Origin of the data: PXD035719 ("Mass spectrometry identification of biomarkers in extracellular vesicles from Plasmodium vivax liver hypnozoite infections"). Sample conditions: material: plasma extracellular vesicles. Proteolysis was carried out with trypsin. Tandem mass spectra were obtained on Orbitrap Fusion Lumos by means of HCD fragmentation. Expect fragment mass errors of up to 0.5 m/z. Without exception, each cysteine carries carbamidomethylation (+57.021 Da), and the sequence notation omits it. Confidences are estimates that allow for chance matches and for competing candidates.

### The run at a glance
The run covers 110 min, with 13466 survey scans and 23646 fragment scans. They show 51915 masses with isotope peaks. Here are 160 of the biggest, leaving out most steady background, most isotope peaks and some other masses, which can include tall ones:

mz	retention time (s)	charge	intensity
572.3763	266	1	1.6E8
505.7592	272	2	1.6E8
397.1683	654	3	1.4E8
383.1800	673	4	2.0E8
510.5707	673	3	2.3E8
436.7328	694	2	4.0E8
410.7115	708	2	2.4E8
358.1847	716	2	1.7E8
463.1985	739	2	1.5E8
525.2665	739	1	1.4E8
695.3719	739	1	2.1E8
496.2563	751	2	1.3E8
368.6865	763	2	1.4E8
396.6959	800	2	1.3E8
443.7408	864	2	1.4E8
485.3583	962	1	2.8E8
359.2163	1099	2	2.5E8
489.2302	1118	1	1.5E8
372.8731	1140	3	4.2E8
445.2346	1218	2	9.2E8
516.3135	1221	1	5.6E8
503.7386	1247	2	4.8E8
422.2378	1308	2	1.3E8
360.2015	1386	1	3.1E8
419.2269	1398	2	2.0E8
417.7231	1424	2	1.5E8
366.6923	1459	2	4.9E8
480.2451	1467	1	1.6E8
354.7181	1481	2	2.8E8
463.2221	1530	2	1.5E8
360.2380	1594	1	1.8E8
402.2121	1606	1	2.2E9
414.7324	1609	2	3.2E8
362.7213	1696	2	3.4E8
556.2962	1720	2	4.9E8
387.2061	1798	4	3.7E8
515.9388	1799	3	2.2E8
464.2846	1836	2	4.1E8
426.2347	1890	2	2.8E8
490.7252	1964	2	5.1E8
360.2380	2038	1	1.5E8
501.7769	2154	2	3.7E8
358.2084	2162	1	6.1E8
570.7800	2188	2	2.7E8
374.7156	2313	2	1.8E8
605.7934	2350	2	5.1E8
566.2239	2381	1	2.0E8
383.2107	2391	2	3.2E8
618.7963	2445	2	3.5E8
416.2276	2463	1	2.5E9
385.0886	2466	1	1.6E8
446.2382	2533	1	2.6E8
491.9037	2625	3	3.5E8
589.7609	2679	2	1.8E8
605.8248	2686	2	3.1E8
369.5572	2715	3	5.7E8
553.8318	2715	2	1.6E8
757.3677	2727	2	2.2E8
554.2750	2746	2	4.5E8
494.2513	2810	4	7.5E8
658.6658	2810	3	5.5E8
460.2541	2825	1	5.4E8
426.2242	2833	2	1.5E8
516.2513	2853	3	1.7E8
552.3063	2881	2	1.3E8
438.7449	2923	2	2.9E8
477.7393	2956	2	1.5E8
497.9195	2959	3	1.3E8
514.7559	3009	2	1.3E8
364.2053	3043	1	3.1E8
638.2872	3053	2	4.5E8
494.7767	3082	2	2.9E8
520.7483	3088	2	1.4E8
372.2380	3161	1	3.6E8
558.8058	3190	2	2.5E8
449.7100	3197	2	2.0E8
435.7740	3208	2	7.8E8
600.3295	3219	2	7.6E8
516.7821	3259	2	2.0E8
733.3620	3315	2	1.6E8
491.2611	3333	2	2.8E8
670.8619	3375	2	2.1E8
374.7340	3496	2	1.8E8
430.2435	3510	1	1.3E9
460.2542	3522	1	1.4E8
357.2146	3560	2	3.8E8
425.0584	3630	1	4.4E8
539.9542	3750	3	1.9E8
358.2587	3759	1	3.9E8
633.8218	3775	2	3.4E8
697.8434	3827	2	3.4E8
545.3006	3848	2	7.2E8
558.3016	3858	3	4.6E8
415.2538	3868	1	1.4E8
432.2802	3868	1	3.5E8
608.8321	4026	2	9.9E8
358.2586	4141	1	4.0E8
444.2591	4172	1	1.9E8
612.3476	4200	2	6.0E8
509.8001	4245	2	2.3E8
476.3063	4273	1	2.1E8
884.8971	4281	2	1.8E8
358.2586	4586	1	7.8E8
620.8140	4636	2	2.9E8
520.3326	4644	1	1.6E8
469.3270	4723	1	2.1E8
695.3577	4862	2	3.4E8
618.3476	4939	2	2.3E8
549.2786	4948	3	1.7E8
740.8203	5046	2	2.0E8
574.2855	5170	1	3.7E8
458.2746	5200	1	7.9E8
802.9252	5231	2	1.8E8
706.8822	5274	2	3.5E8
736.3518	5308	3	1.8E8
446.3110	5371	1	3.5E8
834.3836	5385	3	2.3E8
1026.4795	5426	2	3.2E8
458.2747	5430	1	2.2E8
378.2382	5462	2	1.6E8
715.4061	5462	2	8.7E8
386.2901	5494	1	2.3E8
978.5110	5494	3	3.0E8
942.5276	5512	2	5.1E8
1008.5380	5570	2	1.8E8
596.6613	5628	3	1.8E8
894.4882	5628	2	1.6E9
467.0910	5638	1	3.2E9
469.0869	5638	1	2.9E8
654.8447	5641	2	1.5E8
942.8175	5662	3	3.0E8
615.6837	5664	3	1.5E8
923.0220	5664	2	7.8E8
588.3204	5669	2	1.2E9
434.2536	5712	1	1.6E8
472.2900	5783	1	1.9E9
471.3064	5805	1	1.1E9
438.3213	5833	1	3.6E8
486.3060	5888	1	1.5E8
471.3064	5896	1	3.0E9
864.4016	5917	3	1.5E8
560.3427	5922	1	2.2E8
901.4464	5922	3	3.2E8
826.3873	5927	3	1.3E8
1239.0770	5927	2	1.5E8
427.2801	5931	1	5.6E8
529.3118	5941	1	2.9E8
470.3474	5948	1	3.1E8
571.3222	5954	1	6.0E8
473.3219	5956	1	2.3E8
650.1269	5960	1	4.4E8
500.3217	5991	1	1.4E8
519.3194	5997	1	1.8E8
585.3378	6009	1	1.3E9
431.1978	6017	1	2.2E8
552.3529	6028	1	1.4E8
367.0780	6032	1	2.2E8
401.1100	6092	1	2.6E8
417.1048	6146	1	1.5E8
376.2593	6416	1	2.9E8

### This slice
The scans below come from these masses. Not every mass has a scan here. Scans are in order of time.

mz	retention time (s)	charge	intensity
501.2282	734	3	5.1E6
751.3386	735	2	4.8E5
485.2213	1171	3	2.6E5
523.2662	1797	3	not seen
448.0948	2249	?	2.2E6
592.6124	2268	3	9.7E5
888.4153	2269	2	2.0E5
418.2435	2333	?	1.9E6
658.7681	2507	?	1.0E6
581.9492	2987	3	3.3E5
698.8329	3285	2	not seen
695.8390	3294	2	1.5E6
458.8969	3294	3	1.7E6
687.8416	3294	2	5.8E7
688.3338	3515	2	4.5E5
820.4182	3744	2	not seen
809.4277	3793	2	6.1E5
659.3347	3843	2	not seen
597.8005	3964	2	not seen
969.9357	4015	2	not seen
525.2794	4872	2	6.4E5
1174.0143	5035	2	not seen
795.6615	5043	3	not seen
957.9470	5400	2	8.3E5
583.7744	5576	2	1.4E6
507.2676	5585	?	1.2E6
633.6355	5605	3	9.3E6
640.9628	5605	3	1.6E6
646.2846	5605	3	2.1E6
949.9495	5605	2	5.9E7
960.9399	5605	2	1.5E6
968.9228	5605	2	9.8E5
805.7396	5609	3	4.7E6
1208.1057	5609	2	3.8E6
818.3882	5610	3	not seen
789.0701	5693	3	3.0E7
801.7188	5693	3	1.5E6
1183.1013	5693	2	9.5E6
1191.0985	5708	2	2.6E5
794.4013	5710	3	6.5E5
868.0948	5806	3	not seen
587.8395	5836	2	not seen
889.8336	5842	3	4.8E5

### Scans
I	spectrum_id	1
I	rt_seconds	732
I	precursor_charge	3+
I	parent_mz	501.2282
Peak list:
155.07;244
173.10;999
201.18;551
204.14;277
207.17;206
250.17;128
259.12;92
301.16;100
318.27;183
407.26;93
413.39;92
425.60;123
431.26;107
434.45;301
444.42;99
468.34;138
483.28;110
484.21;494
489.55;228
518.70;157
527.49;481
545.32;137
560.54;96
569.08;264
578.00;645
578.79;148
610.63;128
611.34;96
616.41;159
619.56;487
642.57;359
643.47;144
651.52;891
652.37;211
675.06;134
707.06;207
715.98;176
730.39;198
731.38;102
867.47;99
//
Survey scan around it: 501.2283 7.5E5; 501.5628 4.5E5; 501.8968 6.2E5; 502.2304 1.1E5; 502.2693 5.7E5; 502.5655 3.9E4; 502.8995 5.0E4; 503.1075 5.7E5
Peptide matches:
  AEM(ox)TGEHNANLNGK (99%)
Assigned peaks:
173.10	a2
651.52	y12 2+
578.00	y11 2+
201.18	b2
527.49	y10 2+
434.45	y8 2+
204.14	y2
730.39	y7
318.27	y3
715.98	y13 2+
616.41	y6
545.32	y5
431.26	y4
731.38	y7 13C
301.16	y3-NH3
867.47	y8

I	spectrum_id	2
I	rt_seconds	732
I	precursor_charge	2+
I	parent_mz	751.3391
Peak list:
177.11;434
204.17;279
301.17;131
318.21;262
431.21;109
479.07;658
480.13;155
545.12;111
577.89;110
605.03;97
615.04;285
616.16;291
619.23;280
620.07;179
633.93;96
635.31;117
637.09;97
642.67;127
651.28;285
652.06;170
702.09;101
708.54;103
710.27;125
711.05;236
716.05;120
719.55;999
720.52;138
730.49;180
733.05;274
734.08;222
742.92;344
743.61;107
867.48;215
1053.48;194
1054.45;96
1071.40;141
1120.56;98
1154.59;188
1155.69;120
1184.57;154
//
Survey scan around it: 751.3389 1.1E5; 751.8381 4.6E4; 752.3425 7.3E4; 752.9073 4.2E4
The same neutral mass as scan 1, at another charge and at about the same time. Shared peaks include scan 1's y2, y3, y7, y8, y11 2+, y12 2+ and y13 2+.
Peptide matches:
  AEM(ox)TGEHNANLNGK (99%)
Assigned peaks:
479.07	b9 2+
651.28	y12 2+
204.17	y2
318.21	y3
867.48	y8
1053.48	y10 or b10-H2O
1154.59	y11
730.49	y7
1184.57	b11
1071.40	b10
301.17	y3-NH3
716.05	y13 2+
1155.69	y11 13C
635.31	b6
577.89	y11 2+
431.21	b4-H2O or y4

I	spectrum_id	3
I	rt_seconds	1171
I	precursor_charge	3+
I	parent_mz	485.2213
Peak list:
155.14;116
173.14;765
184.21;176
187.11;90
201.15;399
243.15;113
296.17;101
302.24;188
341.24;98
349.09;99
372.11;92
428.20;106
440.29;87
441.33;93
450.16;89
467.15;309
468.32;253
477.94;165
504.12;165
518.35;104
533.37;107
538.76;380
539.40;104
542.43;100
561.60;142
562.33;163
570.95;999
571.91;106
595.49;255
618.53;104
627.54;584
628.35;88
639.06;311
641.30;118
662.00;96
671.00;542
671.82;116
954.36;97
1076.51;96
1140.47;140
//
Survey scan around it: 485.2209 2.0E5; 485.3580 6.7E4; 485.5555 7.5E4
Peptide matches:
  LSIGEGQQHHM(ox)GGS (98%)
Assigned peaks:
570.95	y11 2+
173.14	a2
627.54	y12 2+
671.00	y13 2+
201.15	b2
467.15	b9-H2O 2+ or b9-NH3 2+
477.94	y9 2+
504.12	y5
1140.47	y11
641.30	y6
533.37	y10-H2O 2+
539.40	b6-H2O
296.17	b3-H2O
542.43	y10 2+
349.09	y4-H2O
954.36	y9
662.00	y13-H2O 2+
440.29	y8-H2O 2+

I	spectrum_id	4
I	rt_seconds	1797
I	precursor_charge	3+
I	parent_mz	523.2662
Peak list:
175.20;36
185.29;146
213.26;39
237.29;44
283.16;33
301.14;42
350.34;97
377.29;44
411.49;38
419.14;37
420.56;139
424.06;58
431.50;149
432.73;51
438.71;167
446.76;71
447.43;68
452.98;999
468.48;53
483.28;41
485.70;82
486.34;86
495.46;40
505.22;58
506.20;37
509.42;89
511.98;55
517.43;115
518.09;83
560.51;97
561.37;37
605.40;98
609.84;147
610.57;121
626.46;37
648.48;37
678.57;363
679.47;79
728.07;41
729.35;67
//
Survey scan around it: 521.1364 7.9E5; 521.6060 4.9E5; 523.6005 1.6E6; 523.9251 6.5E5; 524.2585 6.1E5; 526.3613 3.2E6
Peptide matches:
  LVHVEEPHTETVR + a sodium ion in place of a proton (+21.982 Da) (site open) (90%)
Assigned peaks:
452.98	y11 3+
678.57	y11 2+
609.84	y10 2+
185.29	a2
420.56	y7 2+
517.43	prec-H2O 3+
605.40	y5
560.51	y9 2+
350.34	b3
486.34	y4-H2O
485.70	y12 3+
729.35	b6
728.07	y12 2+
213.26	b2
175.20	y1

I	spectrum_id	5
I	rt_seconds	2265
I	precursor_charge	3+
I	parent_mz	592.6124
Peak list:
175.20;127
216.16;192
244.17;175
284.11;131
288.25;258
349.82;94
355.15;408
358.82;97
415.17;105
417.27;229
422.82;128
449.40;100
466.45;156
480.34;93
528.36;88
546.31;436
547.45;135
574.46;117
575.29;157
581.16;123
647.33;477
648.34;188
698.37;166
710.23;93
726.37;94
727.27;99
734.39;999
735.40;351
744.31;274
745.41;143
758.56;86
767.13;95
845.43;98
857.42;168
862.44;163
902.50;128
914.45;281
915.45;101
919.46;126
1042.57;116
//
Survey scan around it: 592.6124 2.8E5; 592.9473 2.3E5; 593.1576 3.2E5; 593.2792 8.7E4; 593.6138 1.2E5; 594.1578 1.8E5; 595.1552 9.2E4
Peptide matches:
  NEVHTM(diox)LGQSTEEIR (85%)
Assigned peaks:
734.39	y6
647.33	y5
546.31	y4
735.40	y6 13C
914.45	b8
744.31	b6
288.25	y2
417.27	y3
216.16	a2
648.34	y5 13C
244.17	b2
857.42	b7
862.44	y7
745.41	b6 13C
547.45	y4 13C
422.82	y7-H2O 2+
175.20	y1
919.46	y8
581.16	b5
1042.57	b9
915.45	b8 13C
727.27	b6-NH3
845.43	y7-NH3
767.13	y13 2+
726.37	b6-H2O
480.34	b4
528.36	y4-H2O

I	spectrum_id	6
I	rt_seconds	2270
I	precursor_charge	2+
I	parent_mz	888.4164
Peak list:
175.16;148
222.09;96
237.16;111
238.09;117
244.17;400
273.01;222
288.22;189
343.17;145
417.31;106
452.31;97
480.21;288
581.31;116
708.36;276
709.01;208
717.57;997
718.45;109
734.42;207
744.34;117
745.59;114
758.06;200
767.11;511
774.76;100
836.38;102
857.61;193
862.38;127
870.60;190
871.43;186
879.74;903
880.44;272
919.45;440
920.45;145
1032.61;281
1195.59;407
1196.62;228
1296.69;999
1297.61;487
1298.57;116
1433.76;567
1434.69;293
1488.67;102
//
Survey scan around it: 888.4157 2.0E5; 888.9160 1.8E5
The same neutral mass as scan 5, in a different charge state and at about the same time. Recurring here: scan 5's b6, y1, y2, y3, y6, y7, y8 and y13 2+.
Peptide matches:
  NEVHTM(diox)LGQSTEEIR (90%)
Assigned peaks:
1296.69	y11
717.57	y12 2+
879.74	prec-H2O 2+
1433.76	y12
767.11	y13 2+
1297.61	y11 13C
919.45	y8
1195.59	y10
244.17	b2
1434.69	y12 13C
480.21	b4
1032.61	y9
708.36	y12-H2O 2+
1196.62	y10 13C
734.42	y6
758.06	y13-H2O 2+
288.22	y2
175.16	y1
920.45	y8 13C
343.17	b3
862.38	y7
744.34	b6
581.31	b5
417.31	y3
1488.67	b13
452.31	a4

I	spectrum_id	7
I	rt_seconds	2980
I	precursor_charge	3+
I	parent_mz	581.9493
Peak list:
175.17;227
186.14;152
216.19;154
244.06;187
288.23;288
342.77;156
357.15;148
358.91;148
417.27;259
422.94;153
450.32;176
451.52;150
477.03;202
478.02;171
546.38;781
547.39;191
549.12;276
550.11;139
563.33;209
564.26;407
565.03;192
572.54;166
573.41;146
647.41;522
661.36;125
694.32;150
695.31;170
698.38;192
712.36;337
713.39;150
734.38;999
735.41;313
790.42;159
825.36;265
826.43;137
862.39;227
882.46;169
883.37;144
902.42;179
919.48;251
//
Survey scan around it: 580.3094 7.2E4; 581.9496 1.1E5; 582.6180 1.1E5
Relative to scan 5, the neutral mass is about 31.99 Da lighter. Recurring here: that scan's y1, y2, y3, y4, y5, y6, y7 and y8. Moved by the same mass: that scan's b6 to 712.36, b7 to 825.36, b8 to 882.46.
Peptide matches:
  NEVHTMLGQSTEEIR (99%)
Assigned peaks:
734.38	y6
546.38	y4
647.41	y5
564.26	b5-NH3
712.36	b6
735.41	y6 13C
288.23	y2
825.36	b7
417.27	y3
919.48	y8
175.17	y1
862.39	y7
563.33	b5-H2O
547.39	y4 13C
244.06	b2
902.42	y8-NH3
695.31	b6-NH3
882.46	b8
216.19	a2
713.39	b6 13C
694.32	b6-H2O
826.43	b7 13C

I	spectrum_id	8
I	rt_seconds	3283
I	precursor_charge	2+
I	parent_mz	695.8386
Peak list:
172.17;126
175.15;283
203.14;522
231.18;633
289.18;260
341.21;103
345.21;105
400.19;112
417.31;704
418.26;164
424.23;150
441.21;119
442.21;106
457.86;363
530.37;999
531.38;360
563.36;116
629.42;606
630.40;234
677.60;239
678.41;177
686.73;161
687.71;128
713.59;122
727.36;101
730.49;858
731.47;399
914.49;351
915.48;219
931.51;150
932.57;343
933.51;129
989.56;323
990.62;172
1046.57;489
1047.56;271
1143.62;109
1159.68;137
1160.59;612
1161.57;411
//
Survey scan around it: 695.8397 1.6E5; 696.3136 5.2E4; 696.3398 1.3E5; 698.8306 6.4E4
Peptide matches:
  TENGGW(ox)TVIQNR (90%)
Assigned peaks:
530.37	y4
730.49	y6
417.31	y3
231.18	b2
1160.59	y10
629.42	y5
203.14	a2
1046.57	y9
1161.57	y10 13C
731.47	y6 13C
531.38	y4 13C
932.57	y7
989.56	y8
175.15	y1
1047.56	y9 13C
289.18	y2
630.40	y5 13C
990.62	y8 13C
418.26	y3 13C
686.73	prec-H2O 2+
933.51	y7 13C
441.21	b5-H2O
400.19	y3-NH3
1143.62	y10-NH3
345.21	b3

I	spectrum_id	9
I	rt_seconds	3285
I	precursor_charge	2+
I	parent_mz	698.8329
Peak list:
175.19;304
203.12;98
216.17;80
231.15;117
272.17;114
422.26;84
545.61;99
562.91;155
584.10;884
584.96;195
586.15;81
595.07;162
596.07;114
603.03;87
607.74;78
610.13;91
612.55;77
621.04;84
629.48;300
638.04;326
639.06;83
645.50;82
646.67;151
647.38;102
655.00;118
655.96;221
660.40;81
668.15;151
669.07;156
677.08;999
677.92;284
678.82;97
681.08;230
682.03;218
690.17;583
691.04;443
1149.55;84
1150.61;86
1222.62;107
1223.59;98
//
Peptide matches: no reliable match

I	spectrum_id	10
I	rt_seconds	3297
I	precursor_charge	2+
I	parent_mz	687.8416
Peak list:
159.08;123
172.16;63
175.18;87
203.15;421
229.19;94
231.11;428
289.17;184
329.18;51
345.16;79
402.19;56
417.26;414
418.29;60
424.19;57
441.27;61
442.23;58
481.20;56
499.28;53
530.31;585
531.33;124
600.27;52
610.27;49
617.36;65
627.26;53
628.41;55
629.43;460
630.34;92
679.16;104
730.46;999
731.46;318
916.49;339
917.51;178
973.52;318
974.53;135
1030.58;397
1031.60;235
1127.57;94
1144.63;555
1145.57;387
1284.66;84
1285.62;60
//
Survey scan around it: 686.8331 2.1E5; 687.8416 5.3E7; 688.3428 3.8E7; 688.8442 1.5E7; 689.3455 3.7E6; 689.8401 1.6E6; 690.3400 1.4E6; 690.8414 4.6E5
Relative to scan 8, this peptide measures about 15.99 Da lighter. Shared peaks include that scan's b2, b3, y1, y2, y3, y4, y5 and y6. Moved by the same mass: that scan's y7 to 916.49, y8 to 973.52, y9 to 1030.58, y10 to 1144.63.
Peptide matches:
  TENGGWTVIQNR (99%)
Assigned peaks:
730.46	y6
530.31	y4
1144.63	y10
629.43	y5
231.11	b2
203.15	a2
417.26	y3
1030.58	y9
1145.57	y10 13C
916.49	y7
731.46	y6 13C
973.52	y8
1031.60	y9 13C
289.17	y2
917.51	y7 13C
974.53	y8 13C
531.33	y4 13C
159.08	immonium W
679.16	prec-H2O 2+
1127.57	y10-NH3
630.34	y5 13C
175.18	y1
345.16	b3
617.36	a6
441.27	b5-H2O
418.29	y3 13C
402.19	b4
627.26	b6-H2O

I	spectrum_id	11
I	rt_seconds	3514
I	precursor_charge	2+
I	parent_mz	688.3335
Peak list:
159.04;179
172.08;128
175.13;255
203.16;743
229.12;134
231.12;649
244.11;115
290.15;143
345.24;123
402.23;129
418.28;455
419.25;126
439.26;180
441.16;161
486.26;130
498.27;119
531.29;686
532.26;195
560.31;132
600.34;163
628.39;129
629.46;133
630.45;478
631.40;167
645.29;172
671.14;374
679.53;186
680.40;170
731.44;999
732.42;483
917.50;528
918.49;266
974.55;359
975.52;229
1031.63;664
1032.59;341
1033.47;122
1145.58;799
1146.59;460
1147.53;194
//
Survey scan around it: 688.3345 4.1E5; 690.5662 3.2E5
Relative to scan 10, this peptide measures about 0.98 Da heavier. The peaks in common include that scan's b2, b3, b4 and y1.
Peptide matches:
  TENGGWTVIQN(deam)R (95%)
  TENGGWTVIQ(deam)NR (5%)
The fragments leave the site open.
Assigned peaks for the leading candidate:
731.44	y6
1145.58	y10
203.16	a2
531.29	y4
1031.63	y9
231.12	b2
917.50	y7
732.42	y6 13C
630.45	y5
1146.59	y10 13C
418.28	y3
974.55	y8
1032.59	y9 13C
918.49	y7 13C
175.13	y1
975.52	y8 13C
532.26	y4 13C
679.53	prec-H2O 2+
159.04	immonium W
645.29	b6
631.40	y5 13C
441.16	b5-H2O
290.15	y2
402.23	b4
419.25	y3 13C
345.24	b3

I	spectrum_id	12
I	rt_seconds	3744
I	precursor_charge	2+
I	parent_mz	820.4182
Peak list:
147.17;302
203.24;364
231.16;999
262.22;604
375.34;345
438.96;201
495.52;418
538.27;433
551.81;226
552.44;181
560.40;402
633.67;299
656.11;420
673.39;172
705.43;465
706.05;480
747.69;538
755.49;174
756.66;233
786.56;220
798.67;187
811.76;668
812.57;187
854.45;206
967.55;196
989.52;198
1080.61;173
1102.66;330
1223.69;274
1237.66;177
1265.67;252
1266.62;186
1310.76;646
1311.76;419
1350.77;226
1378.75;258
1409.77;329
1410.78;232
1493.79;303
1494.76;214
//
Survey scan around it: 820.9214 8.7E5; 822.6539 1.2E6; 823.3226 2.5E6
Peptide matches: unassigned

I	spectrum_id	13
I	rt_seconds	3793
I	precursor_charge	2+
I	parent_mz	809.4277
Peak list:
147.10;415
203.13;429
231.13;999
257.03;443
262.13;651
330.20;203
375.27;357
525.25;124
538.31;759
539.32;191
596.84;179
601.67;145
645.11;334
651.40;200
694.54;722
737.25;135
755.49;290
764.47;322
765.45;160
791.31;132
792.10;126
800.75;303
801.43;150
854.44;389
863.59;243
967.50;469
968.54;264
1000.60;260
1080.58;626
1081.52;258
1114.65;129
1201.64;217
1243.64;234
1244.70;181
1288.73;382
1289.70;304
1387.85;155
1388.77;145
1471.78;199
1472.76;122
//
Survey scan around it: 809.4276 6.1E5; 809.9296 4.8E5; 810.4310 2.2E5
Peptide matches:
  TEVSSNHVLIYLDK (99%)
Assigned peaks:
231.13	b2
538.31	y4
694.54	y12 2+
262.13	y2
1080.58	b10
967.50	b9
203.13	a2
147.10	y1
854.44	b8
1288.73	y11
375.27	y3
645.11	y11 2+
764.47	y6
1289.70	y11 13C
800.75	prec-H2O 2+
755.49	b7
968.54	b9 13C
1000.60	y8
1081.52	b10 13C
863.59	y7
1243.64	b11
1201.64	y10
330.20	b3
651.40	y5
1471.78	b13
539.32	y4 13C
1244.70	b11 13C
765.45	y6 13C
1387.85	y12
601.67	y10 2+
1388.77	y12 13C
737.25	b7-H2O
1114.65	y9
1472.76	b13 13C

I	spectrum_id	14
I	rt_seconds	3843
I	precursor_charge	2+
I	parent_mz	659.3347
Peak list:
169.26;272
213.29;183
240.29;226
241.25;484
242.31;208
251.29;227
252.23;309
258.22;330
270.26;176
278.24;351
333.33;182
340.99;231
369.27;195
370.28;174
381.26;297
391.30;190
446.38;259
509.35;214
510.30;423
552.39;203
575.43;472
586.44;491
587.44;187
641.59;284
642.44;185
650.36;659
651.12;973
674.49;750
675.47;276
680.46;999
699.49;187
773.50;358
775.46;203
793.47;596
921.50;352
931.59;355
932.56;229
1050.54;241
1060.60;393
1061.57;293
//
Peptide matches:
  QEEGTVVELTGR (99%)
Assigned peaks:
674.49	y6
650.36	prec-H2O 2+
241.25	b2-NH3
575.43	y5
1060.60	y10
773.50	y7
931.59	y9
258.22	b2
1061.57	y10 13C
675.47	y6 13C
446.38	y4
932.56	y9 13C
240.29	b2-H2O
369.27	b3-H2O
333.33	y3

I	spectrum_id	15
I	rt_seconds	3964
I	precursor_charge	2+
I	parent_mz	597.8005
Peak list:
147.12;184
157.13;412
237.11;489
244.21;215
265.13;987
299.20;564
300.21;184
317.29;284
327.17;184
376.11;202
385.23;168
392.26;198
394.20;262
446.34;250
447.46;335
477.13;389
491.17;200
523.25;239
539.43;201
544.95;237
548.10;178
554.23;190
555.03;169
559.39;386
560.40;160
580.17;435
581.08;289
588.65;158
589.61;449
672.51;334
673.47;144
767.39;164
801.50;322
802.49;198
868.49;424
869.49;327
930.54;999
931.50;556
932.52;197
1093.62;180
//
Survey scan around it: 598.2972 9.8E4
Peptide matches:
  TM(diox)EEILEGLK (85%)
Assigned peaks:
930.54	y8
265.13	b2
299.20	y3-H2O
931.50	y8 13C
237.11	a2
559.39	y5
672.51	y6
801.50	y7
317.29	y3
394.20	b3
446.34	y4
523.25	b4
376.11	b3-H2O
802.49	y7 13C
392.26	y7-H2O 2+
147.12	y1
1093.62	y9
560.40	y5 13C
673.47	y6 13C

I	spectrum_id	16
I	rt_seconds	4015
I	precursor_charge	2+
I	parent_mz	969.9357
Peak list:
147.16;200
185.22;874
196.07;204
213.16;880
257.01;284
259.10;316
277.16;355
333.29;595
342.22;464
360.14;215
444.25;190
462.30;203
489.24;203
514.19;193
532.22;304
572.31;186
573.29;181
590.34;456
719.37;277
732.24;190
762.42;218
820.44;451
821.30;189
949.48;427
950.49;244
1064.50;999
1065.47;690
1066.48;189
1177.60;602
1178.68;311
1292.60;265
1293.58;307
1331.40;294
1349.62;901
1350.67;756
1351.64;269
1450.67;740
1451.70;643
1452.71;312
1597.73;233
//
Peptide matches:
  VLEM(ox)TGDIDETEQEWK (99%)
Assigned peaks:
1064.50	y8
1349.62	y11
213.16	b2
185.22	a2
1350.67	y11 13C
1450.67	y12
1065.47	y8 13C
1451.70	y12 13C
1177.60	y9
333.29	y2
342.22	b3
590.34	y4 or b5
820.44	y6
949.48	y7
1178.68	y9 13C
719.37	y5
1292.60	y10
950.49	y7 13C
1597.73	y13
762.42	b7
489.24	b4
462.30	y3
147.16	y1
444.25	y3-H2O
821.30	y6 13C
572.31	b5-H2O or y4-H2O

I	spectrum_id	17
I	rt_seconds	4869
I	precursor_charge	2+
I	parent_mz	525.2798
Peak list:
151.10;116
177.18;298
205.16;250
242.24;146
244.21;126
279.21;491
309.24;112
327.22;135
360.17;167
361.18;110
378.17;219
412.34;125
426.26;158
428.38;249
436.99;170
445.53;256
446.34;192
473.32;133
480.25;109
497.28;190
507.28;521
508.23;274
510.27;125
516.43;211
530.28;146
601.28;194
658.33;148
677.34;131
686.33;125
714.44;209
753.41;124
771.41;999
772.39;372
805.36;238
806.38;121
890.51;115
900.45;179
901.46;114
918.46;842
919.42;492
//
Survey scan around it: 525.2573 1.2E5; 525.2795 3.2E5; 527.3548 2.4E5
Peptide matches:
  LKDEDLGFL (80%)
Assigned peaks:
771.41	b7
918.46	b8
919.42	b8 13C
279.21	y2
772.39	b7 13C
516.43	prec-H2O 2+
714.44	b6
601.28	b5
900.45	b8-H2O
242.24	b2
753.41	b7-H2O
890.51	a8

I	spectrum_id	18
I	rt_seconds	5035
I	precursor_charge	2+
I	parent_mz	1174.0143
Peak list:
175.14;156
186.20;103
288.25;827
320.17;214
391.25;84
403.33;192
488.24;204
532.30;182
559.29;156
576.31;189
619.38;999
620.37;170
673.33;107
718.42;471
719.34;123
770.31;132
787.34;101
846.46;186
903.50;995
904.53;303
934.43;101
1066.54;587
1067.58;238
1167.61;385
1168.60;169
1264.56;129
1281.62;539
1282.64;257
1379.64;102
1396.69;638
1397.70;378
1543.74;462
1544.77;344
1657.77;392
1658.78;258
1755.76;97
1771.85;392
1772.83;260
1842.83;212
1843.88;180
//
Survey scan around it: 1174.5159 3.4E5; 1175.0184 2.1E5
Peptide matches:
  GDFANANNFDNTYGQVSEDLR (99%)
Assigned peaks:
619.38	y5
903.50	y8
288.25	y2
1396.69	y12
1066.54	y9
1281.62	y11
718.42	y6
1543.74	y13
1771.85	y15
1657.77	y14
1167.61	y10
1397.70	y12 13C
1544.77	y13 13C
904.53	y8 13C
1772.83	y15 13C
1658.78	y14 13C
1282.64	y11 13C
1067.58	y9 13C
320.17	b3
1842.83	y16
488.24	b5-NH3
403.33	y3
576.31	b6
846.46	y7
532.30	y4
1843.88	y16 13C
620.37	y5 13C
1168.60	y10 13C
175.14	y1
559.29	b6-NH3
1264.56	b12-NH3
719.34	y6 13C
673.33	b7-NH3
1379.64	y12-NH3
787.34	b8-NH3
934.43	b9-NH3
391.25	b4

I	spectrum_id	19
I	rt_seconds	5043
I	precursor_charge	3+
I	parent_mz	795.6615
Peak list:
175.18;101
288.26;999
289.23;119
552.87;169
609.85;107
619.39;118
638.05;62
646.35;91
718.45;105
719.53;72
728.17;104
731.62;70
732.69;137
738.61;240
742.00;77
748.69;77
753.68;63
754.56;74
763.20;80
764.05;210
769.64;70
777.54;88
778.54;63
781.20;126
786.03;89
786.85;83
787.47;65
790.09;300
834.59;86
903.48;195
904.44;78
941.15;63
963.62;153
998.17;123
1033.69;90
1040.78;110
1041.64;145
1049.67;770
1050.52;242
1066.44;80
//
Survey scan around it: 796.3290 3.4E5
Peptide matches:
  GDFANANNFDNTYGQVSEDLR plus a calcium ion in place of two protons (+37.947 Da), site not determined (40%)
Assigned peaks:
288.26	y2
1049.67	b19 2+
790.09	prec-H2O 3+
903.48	y8
552.87	b10 2+
998.17	y17 2+
619.39	y5
609.85	b11 2+
718.45	y6
175.18	y1
1033.69	y18 2+
834.59	b15 2+
1066.44	y9
904.44	y8 13C
742.00	b13 2+
787.47	b8-NH3
941.15	y16 2+

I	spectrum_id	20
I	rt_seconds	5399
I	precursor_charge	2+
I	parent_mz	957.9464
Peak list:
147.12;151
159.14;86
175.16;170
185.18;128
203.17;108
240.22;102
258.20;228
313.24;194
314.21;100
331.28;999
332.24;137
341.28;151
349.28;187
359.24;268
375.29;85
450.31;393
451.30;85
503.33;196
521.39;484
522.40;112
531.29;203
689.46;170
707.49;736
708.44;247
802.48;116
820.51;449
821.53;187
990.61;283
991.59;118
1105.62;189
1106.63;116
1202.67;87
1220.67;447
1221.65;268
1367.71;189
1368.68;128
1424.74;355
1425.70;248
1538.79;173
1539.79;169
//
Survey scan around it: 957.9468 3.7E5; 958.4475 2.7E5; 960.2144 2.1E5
Peptide matches:
  SSTTNGFDDGIIWATW(ox)K (75%)
Assigned peaks:
331.28	y2-H2O
707.49	y5
521.39	y4
820.51	y6
1220.67	y10
450.31	y3
1424.74	y12
990.61	y8
359.24	b4-H2O
1221.65	y10 13C
1425.70	y12 13C
708.44	y5 13C
258.20	b3-H2O
531.29	b6-NH3
503.33	y4-H2O
1367.71	y11
1105.62	y9
349.28	y2
821.53	y6 13C
1538.79	y13
175.16	b2
689.46	y5-H2O
1539.79	y13 13C
147.12	a2 or y1
1368.68	y11 13C
991.59	y8 13C
1106.63	y9 13C
802.48	y6-H2O
522.40	y4 13C
1202.67	y10-H2O
159.14	immonium W
451.30	y3 13C

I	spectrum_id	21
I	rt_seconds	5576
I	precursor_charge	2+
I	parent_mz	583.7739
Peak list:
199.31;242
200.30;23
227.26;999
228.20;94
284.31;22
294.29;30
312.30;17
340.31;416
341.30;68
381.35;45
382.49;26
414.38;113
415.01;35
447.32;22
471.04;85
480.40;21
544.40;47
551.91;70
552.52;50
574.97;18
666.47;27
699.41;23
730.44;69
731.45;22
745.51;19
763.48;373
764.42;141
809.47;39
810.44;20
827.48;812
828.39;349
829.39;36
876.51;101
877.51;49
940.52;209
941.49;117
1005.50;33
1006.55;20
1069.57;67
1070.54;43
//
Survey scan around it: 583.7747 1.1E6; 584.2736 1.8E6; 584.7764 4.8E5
Peptide matches:
  PELPGEYSM(ox)K (99%)
Assigned peaks:
227.26	b2
827.48	y7
340.31	b3
828.39	y7 13C
199.31	a2
940.52	y8
941.49	y8 13C
414.38	y7 2+
471.04	y8 2+
730.44	y6
1069.57	y9
544.40	y4
381.35	y3
1070.54	y9 13C
809.47	y7-H2O
294.29	y2
731.45	y6 13C
312.30	a3

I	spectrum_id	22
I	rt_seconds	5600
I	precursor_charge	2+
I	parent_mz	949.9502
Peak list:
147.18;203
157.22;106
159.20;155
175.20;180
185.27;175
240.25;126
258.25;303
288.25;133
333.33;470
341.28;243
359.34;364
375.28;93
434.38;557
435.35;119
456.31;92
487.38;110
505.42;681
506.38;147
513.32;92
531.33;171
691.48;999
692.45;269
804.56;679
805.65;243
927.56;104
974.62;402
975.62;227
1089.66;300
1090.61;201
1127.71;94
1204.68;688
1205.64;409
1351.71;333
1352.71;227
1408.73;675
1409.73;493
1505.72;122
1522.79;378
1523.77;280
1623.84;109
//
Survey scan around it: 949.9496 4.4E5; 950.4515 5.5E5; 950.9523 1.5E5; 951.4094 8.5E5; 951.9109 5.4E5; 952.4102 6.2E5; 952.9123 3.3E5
Peptide matches:
  SSTTNGFDDGIIWATWK (99%)
Assigned peaks:
691.48	y5
1204.68	y10
505.42	y4
804.56	y6
1408.73	y12
434.38	y3
1409.73	y12 13C
333.33	y2
1205.64	y10 13C
974.62	y8
1522.79	y13
359.34	b4-H2O
1351.71	y11
258.25	b3-H2O
1089.66	y9
1523.77	y13 13C
692.45	y5 13C
805.65	y6 13C
975.62	y8 13C
1352.71	y11 13C
147.18	y1 or a2
1090.61	y9 13C
175.20	b2
531.33	b6-NH3
159.20	immonium W
506.38	y4 13C
1505.72	y13-NH3
435.35	y3 13C
487.38	y4-H2O
1623.84	y14
157.22	b2-H2O

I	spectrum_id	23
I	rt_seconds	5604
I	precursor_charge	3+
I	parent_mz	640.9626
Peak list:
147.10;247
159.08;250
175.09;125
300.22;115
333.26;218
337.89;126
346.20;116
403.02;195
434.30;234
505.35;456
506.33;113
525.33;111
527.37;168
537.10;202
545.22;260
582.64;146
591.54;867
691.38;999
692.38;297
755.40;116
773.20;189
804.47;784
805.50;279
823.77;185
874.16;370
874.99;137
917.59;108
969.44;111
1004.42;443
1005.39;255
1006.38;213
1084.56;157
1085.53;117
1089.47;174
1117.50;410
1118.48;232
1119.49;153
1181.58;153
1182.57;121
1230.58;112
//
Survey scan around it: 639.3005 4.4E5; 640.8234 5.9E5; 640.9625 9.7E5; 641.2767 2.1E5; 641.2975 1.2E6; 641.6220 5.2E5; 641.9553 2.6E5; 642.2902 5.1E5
Relative to scan 22, this peptide measures about 21.98 Da heavier. Shared peaks include that scan's b2, y2, y3, y4, y5 and y6.
Peptide matches:
  SSTTNGFDDGIIWATWK plus a sodium ion in place of a proton (+21.982 Da), site not determined (90%)
Assigned peaks:
691.38	y5
804.47	y6
505.35	y4
1004.42	b10
1117.50	b11
874.16	y15 2+
692.38	y5 13C
805.50	y6 13C
545.22	y9 2+
1005.39	b10 13C
159.08	immonium W
147.10	y1 or a2
434.30	y3
1118.48	b11 13C
333.26	y2
403.02	y6 2+
773.20	y13 2+
823.77	y14 2+
1089.47	y9 or a11
175.09	b2
346.20	y5 2+
506.33	y4 13C
1230.58	b12
917.59	y7

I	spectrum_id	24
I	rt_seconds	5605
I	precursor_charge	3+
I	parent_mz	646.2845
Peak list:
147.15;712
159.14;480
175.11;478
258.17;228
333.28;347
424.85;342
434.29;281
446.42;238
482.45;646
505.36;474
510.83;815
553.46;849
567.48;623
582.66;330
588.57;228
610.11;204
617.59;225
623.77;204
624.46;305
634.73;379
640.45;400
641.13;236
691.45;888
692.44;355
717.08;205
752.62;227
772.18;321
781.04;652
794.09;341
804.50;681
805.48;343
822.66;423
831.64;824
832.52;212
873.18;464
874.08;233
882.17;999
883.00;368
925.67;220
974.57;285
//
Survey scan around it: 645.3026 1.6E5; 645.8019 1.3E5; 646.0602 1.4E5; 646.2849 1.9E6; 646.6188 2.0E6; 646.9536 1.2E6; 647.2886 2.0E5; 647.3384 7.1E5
Relative to scan 22, this peptide measures about 37.95 Da heavier. Shared peaks include that scan's b2, y2, y3, y4, y5, y6 and y8.
Peptide matches:
  SSTTNGFDDGIIWATWK with a calcium ion in place of two protons (+37.947 Da); the site is not settled (90%)
Assigned peaks:
882.17	y15 2+
691.45	y5
831.64	y14 2+
510.83	b10 2+
147.15	y1
804.50	y6
781.04	y13 2+
482.45	b9 2+
567.48	b11 2+
159.14	immonium W
175.11	b2
505.36	y4
640.45	prec-H2O 3+
692.44	y5 13C
333.28	y2
805.48	y6 13C
424.85	b8 2+
794.09	b15-H2O 2+
974.57	y8
434.29	y3
258.17	b3-H2O
752.62	b14 2+
925.67	y16 2+
717.08	b13 2+
623.77	b12 2+

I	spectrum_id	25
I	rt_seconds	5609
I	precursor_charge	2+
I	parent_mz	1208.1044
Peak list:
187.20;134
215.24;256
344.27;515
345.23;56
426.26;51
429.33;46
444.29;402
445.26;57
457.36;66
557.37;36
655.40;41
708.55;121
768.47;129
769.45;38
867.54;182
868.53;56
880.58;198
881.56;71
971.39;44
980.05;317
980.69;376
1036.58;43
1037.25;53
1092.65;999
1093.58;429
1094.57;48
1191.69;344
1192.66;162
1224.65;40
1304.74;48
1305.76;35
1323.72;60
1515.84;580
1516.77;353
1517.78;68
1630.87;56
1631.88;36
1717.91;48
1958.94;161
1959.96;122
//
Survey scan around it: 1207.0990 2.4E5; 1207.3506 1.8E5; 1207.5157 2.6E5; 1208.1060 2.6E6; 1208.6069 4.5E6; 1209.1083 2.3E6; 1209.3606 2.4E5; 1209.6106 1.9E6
Peptide matches:
  TLEIPGSSDPNIVPDGDFSSLVR (99%)
Assigned peaks:
1092.65	y10
1515.84	y14
344.27	b3
1093.58	y10 13C
1516.77	y14 13C
1191.69	y11
980.05	y19 2+
215.24	b2
880.58	y8
1192.66	y11 13C
1958.94	y19
187.20	a2
768.47	b8-NH3
1959.96	y19 13C
708.55	y6
881.56	y8 13C
1323.72	b13
1630.87	y15
1717.91	y16
1304.74	y12
429.33	a4
1036.58	y20 2+
1224.65	b12
769.45	b8-NH3 13C
1631.88	y15 13C

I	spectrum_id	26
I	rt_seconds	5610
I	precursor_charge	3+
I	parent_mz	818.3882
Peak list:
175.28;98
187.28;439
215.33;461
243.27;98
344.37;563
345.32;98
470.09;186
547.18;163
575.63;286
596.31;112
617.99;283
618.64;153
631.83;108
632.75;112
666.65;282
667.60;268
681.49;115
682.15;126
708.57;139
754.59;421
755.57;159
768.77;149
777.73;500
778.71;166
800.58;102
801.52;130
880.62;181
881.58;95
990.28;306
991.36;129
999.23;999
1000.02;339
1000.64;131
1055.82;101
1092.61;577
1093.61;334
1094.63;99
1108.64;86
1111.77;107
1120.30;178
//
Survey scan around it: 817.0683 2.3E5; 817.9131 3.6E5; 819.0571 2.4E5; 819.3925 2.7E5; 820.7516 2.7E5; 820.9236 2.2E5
Peptide matches:
  TLEIPGSSDPNIVPDGDFSSLVR, carrying a calcium ion in place of two protons (+37.947 Da) at an undetermined site (40%)
Assigned peaks:
999.23	y19 2+
1092.61	y10
344.37	b3
215.33	b2
187.28	a2
1093.61	y10 13C
990.28	y19-H2O 2+ or b19 2+
575.63	b11 2+
880.62	y8
1120.30	y21 2+
547.18	y10 2+
708.57	y6
681.49	b13 2+
596.31	y11 2+
631.83	b12 2+
1055.82	y20 2+
175.28	y1
881.58	y8 13C

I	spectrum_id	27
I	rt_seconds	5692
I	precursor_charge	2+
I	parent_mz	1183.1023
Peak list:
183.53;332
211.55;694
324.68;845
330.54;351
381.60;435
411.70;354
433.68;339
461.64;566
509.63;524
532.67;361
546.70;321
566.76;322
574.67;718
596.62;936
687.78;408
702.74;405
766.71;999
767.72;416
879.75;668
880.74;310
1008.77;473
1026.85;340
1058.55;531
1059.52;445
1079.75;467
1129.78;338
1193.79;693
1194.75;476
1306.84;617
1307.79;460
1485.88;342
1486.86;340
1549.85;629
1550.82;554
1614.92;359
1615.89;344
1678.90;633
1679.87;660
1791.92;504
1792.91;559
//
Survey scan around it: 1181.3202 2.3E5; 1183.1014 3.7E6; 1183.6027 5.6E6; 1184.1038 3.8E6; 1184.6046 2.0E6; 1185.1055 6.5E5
Peptide matches:
  YSPLLLENELNAELGLSGASM(ox)K (99%)
Assigned peaks:
766.71	y8
596.62	y6
574.67	b5
1193.79	y12
879.75	y9
1679.87	y16 13C
1678.90	y16
1549.85	y15
1306.84	y13
461.64	b4
1792.91	y17 13C
1550.82	y15 13C
509.63	y5
1791.92	y17
1194.75	y12 13C
1008.77	y10
1079.75	y11
1307.79	y13 13C
381.60	y3
767.72	y8 13C
687.78	b6
330.54	b3-H2O
880.74	y9 13C

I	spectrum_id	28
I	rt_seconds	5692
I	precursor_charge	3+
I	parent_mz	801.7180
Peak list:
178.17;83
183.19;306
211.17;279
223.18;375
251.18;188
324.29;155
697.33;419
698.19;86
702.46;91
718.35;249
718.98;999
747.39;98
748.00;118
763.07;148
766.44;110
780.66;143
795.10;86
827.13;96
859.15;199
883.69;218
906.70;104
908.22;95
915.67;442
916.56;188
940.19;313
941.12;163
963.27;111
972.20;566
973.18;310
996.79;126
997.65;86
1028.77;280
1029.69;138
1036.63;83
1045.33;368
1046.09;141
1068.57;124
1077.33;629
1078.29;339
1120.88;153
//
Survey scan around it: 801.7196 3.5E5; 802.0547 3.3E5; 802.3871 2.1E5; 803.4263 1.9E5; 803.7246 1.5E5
Peptide matches: unknown

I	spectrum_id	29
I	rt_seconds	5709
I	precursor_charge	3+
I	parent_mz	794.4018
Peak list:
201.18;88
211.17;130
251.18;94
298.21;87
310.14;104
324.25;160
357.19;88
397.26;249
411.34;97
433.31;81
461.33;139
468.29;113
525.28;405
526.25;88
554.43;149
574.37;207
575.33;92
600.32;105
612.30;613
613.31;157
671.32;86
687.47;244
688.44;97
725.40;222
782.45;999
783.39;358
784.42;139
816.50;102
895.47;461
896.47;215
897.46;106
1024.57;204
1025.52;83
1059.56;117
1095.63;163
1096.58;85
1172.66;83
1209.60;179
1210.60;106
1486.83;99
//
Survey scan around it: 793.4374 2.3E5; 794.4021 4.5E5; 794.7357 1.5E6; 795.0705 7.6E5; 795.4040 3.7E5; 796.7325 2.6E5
Relative to scan 27, this peptide measures about 15.99 Da heavier. Shared peaks include scan 27's b4, b5 and b6. Shifted by that mass: that scan's y3 to 397.26, y5 to 525.28, y6 to 612.30, y8 to 782.45, y9 to 895.47.
Peptide matches:
  YSPLLLENELNAELGLSGASM(diox)K (90%)
Assigned peaks:
782.45	y8
612.30	y6
895.47	y9
525.28	y5
397.26	y3
687.47	b6
725.40	y7
896.47	y9 13C
574.37	b5
1024.57	y10
1209.60	y12
1095.63	y11
613.31	y6 13C
461.33	b4
1059.56	b9
468.29	y4
1210.60	y12 13C
310.14	y2
816.50	b7
1486.83	b13
688.44	b6 13C
251.18	b2
575.33	b5 13C
526.25	y5 13C
1096.58	y11 13C
1025.52	y10 13C
1172.66	b10
433.31	a4

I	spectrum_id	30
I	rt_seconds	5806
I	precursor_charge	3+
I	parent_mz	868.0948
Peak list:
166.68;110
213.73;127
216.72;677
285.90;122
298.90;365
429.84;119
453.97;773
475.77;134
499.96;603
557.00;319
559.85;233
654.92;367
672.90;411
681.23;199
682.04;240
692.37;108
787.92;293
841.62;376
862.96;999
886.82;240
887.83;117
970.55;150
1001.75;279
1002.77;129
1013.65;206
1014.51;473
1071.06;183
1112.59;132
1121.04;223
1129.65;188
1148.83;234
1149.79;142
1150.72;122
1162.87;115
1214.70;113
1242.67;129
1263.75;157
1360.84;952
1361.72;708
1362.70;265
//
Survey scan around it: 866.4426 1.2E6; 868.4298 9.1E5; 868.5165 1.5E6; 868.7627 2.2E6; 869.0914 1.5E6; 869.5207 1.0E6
Peptide matches:
  QSM(ox)TLSSEVQIPDFDVDLGTILR with a sodium ion in place of a proton (+21.982 Da); the site is not settled (90%)
Assigned peaks:
1360.84	y12
1361.72	y12 13C
672.90	y6
787.92	y7
1001.75	y9 or b9
886.82	y8
1148.83	y10
1121.04	y20 2+
1013.65	y18 2+ or b18-H2O 2+
681.23	y12 2+
1129.65	b10
1263.75	y11
1149.79	y10 13C
1242.67	b11
887.83	y8 13C
1214.70	b22 2+

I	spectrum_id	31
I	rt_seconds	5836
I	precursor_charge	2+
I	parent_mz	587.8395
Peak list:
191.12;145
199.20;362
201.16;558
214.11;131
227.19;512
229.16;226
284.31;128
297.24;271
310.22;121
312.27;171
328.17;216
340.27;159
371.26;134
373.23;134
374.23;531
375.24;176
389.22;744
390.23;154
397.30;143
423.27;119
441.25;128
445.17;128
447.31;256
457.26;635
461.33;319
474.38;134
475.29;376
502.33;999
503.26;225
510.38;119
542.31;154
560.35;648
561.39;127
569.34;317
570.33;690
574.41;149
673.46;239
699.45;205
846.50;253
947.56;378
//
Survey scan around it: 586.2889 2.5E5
Peptide matches:
  LLIYAVLPTGD (99%)
Assigned peaks:
502.33	y5
389.22	y4
227.19	b2
199.20	a2
673.46	b6
312.27	a3
340.27	b3
390.23	y4 13C
574.41	b5
191.12	y2
371.26	y4-H2O

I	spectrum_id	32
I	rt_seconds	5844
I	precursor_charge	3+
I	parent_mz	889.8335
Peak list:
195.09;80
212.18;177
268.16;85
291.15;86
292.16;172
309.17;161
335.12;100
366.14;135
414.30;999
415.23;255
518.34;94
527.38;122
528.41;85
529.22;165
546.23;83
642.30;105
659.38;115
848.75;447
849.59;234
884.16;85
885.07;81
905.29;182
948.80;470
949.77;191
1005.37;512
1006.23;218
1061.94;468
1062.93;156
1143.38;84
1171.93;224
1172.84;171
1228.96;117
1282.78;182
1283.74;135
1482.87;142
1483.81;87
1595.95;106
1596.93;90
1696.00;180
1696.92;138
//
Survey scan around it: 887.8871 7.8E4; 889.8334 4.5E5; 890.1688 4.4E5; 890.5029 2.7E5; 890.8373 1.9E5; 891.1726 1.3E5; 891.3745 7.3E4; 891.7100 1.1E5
Peptide matches:
  NPNGYLLSLPVQELADRFIIPGIK (90%)
Assigned peaks:
414.30	y4
1005.37	y18 2+
948.80	y17 2+
1061.94	y19 2+
848.75	y15 2+
415.23	y4 13C
1171.93	y21 2+
905.29	y16 2+
1696.00	y15
212.18	b2
529.22	b5-NH3
309.17	b3-NH3
1482.87	y13-NH3
1696.92	y15 13C
366.14	b4-NH3
527.38	y5
1228.96	y22 2+
659.38	b6
642.30	b6-NH3
518.34	a5
1483.81	y13-NH3 13C
884.16	prec-H2O 3+
1143.38	y20 2+
546.23	b5
195.09	b2-NH3

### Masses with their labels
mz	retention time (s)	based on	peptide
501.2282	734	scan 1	AEM(ox)TGEHNANLNGK
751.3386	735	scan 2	AEM(ox)TGEHNANLNGK
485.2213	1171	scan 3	LSIGEGQQHHM(ox)GGS
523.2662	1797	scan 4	LVHVEEPHTETVR, carrying a sodium ion in place of a proton (+21.982 Da) at an undetermined site
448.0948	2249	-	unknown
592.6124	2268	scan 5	NEVHTM(diox)LGQSTEEIR
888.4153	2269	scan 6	NEVHTM(diox)LGQSTEEIR
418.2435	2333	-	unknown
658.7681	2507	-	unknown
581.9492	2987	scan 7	NEVHTMLGQSTEEIR
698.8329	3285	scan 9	unknown
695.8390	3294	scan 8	TENGGW(ox)TVIQNR
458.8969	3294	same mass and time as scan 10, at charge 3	TENGGWTVIQNR
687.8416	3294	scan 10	TENGGWTVIQNR
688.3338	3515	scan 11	TENGGWTVIQN(deam)R (site uncertain)
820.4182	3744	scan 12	unknown
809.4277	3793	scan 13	TEVSSNHVLIYLDK
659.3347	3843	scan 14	QEEGTVVELTGR
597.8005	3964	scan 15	TM(diox)EEILEGLK
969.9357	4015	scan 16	VLEM(ox)TGDIDETEQEWK
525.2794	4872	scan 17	LKDEDLGFL (uncertain)
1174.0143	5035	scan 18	GDFANANNFDNTYGQVSEDLR
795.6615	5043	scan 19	GDFANANNFDNTYGQVSEDLR with a calcium ion in place of two protons (+37.947 Da) (unlocalised) (only a guess)
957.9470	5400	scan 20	SSTTNGFDDGIIWATW(ox)K (uncertain)
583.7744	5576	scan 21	PELPGEYSM(ox)K
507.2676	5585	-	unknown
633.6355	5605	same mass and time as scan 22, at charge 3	SSTTNGFDDGIIWATWK
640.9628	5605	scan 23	SSTTNGFDDGIIWATWK with a sodium ion in place of a proton (+21.982 Da) (unlocalised)
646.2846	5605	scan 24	SSTTNGFDDGIIWATWK with a calcium ion in place of two protons (+37.947 Da) (unlocalised)
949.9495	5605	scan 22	SSTTNGFDDGIIWATWK
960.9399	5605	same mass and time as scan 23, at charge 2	SSTTNGFDDGIIWATWK plus a sodium ion in place of a proton (+21.982 Da), site not determined
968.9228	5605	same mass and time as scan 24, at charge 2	SSTTNGFDDGIIWATWK + a calcium ion in place of two protons (+37.947 Da) (site open)
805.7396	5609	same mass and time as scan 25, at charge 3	TLEIPGSSDPNIVPDGDFSSLVR
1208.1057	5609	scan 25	TLEIPGSSDPNIVPDGDFSSLVR
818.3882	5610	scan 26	TLEIPGSSDPNIVPDGDFSSLVR + a calcium ion in place of two protons (+37.947 Da) (site open) (only a guess)
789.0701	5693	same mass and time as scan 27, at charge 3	YSPLLLENELNAELGLSGASM(ox)K
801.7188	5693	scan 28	unknown
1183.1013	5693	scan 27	YSPLLLENELNAELGLSGASM(ox)K
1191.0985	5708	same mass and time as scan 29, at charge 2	YSPLLLENELNAELGLSGASM(diox)K
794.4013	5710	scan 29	YSPLLLENELNAELGLSGASM(diox)K
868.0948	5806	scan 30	QSM(ox)TLSSEVQIPDFDVDLGTILR and a sodium ion in place of a proton (+21.982 Da), position not fixed by the fragments
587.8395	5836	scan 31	LLIYAVLPTGD
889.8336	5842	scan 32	NPNGYLLSLPVQELADRFIIPGIK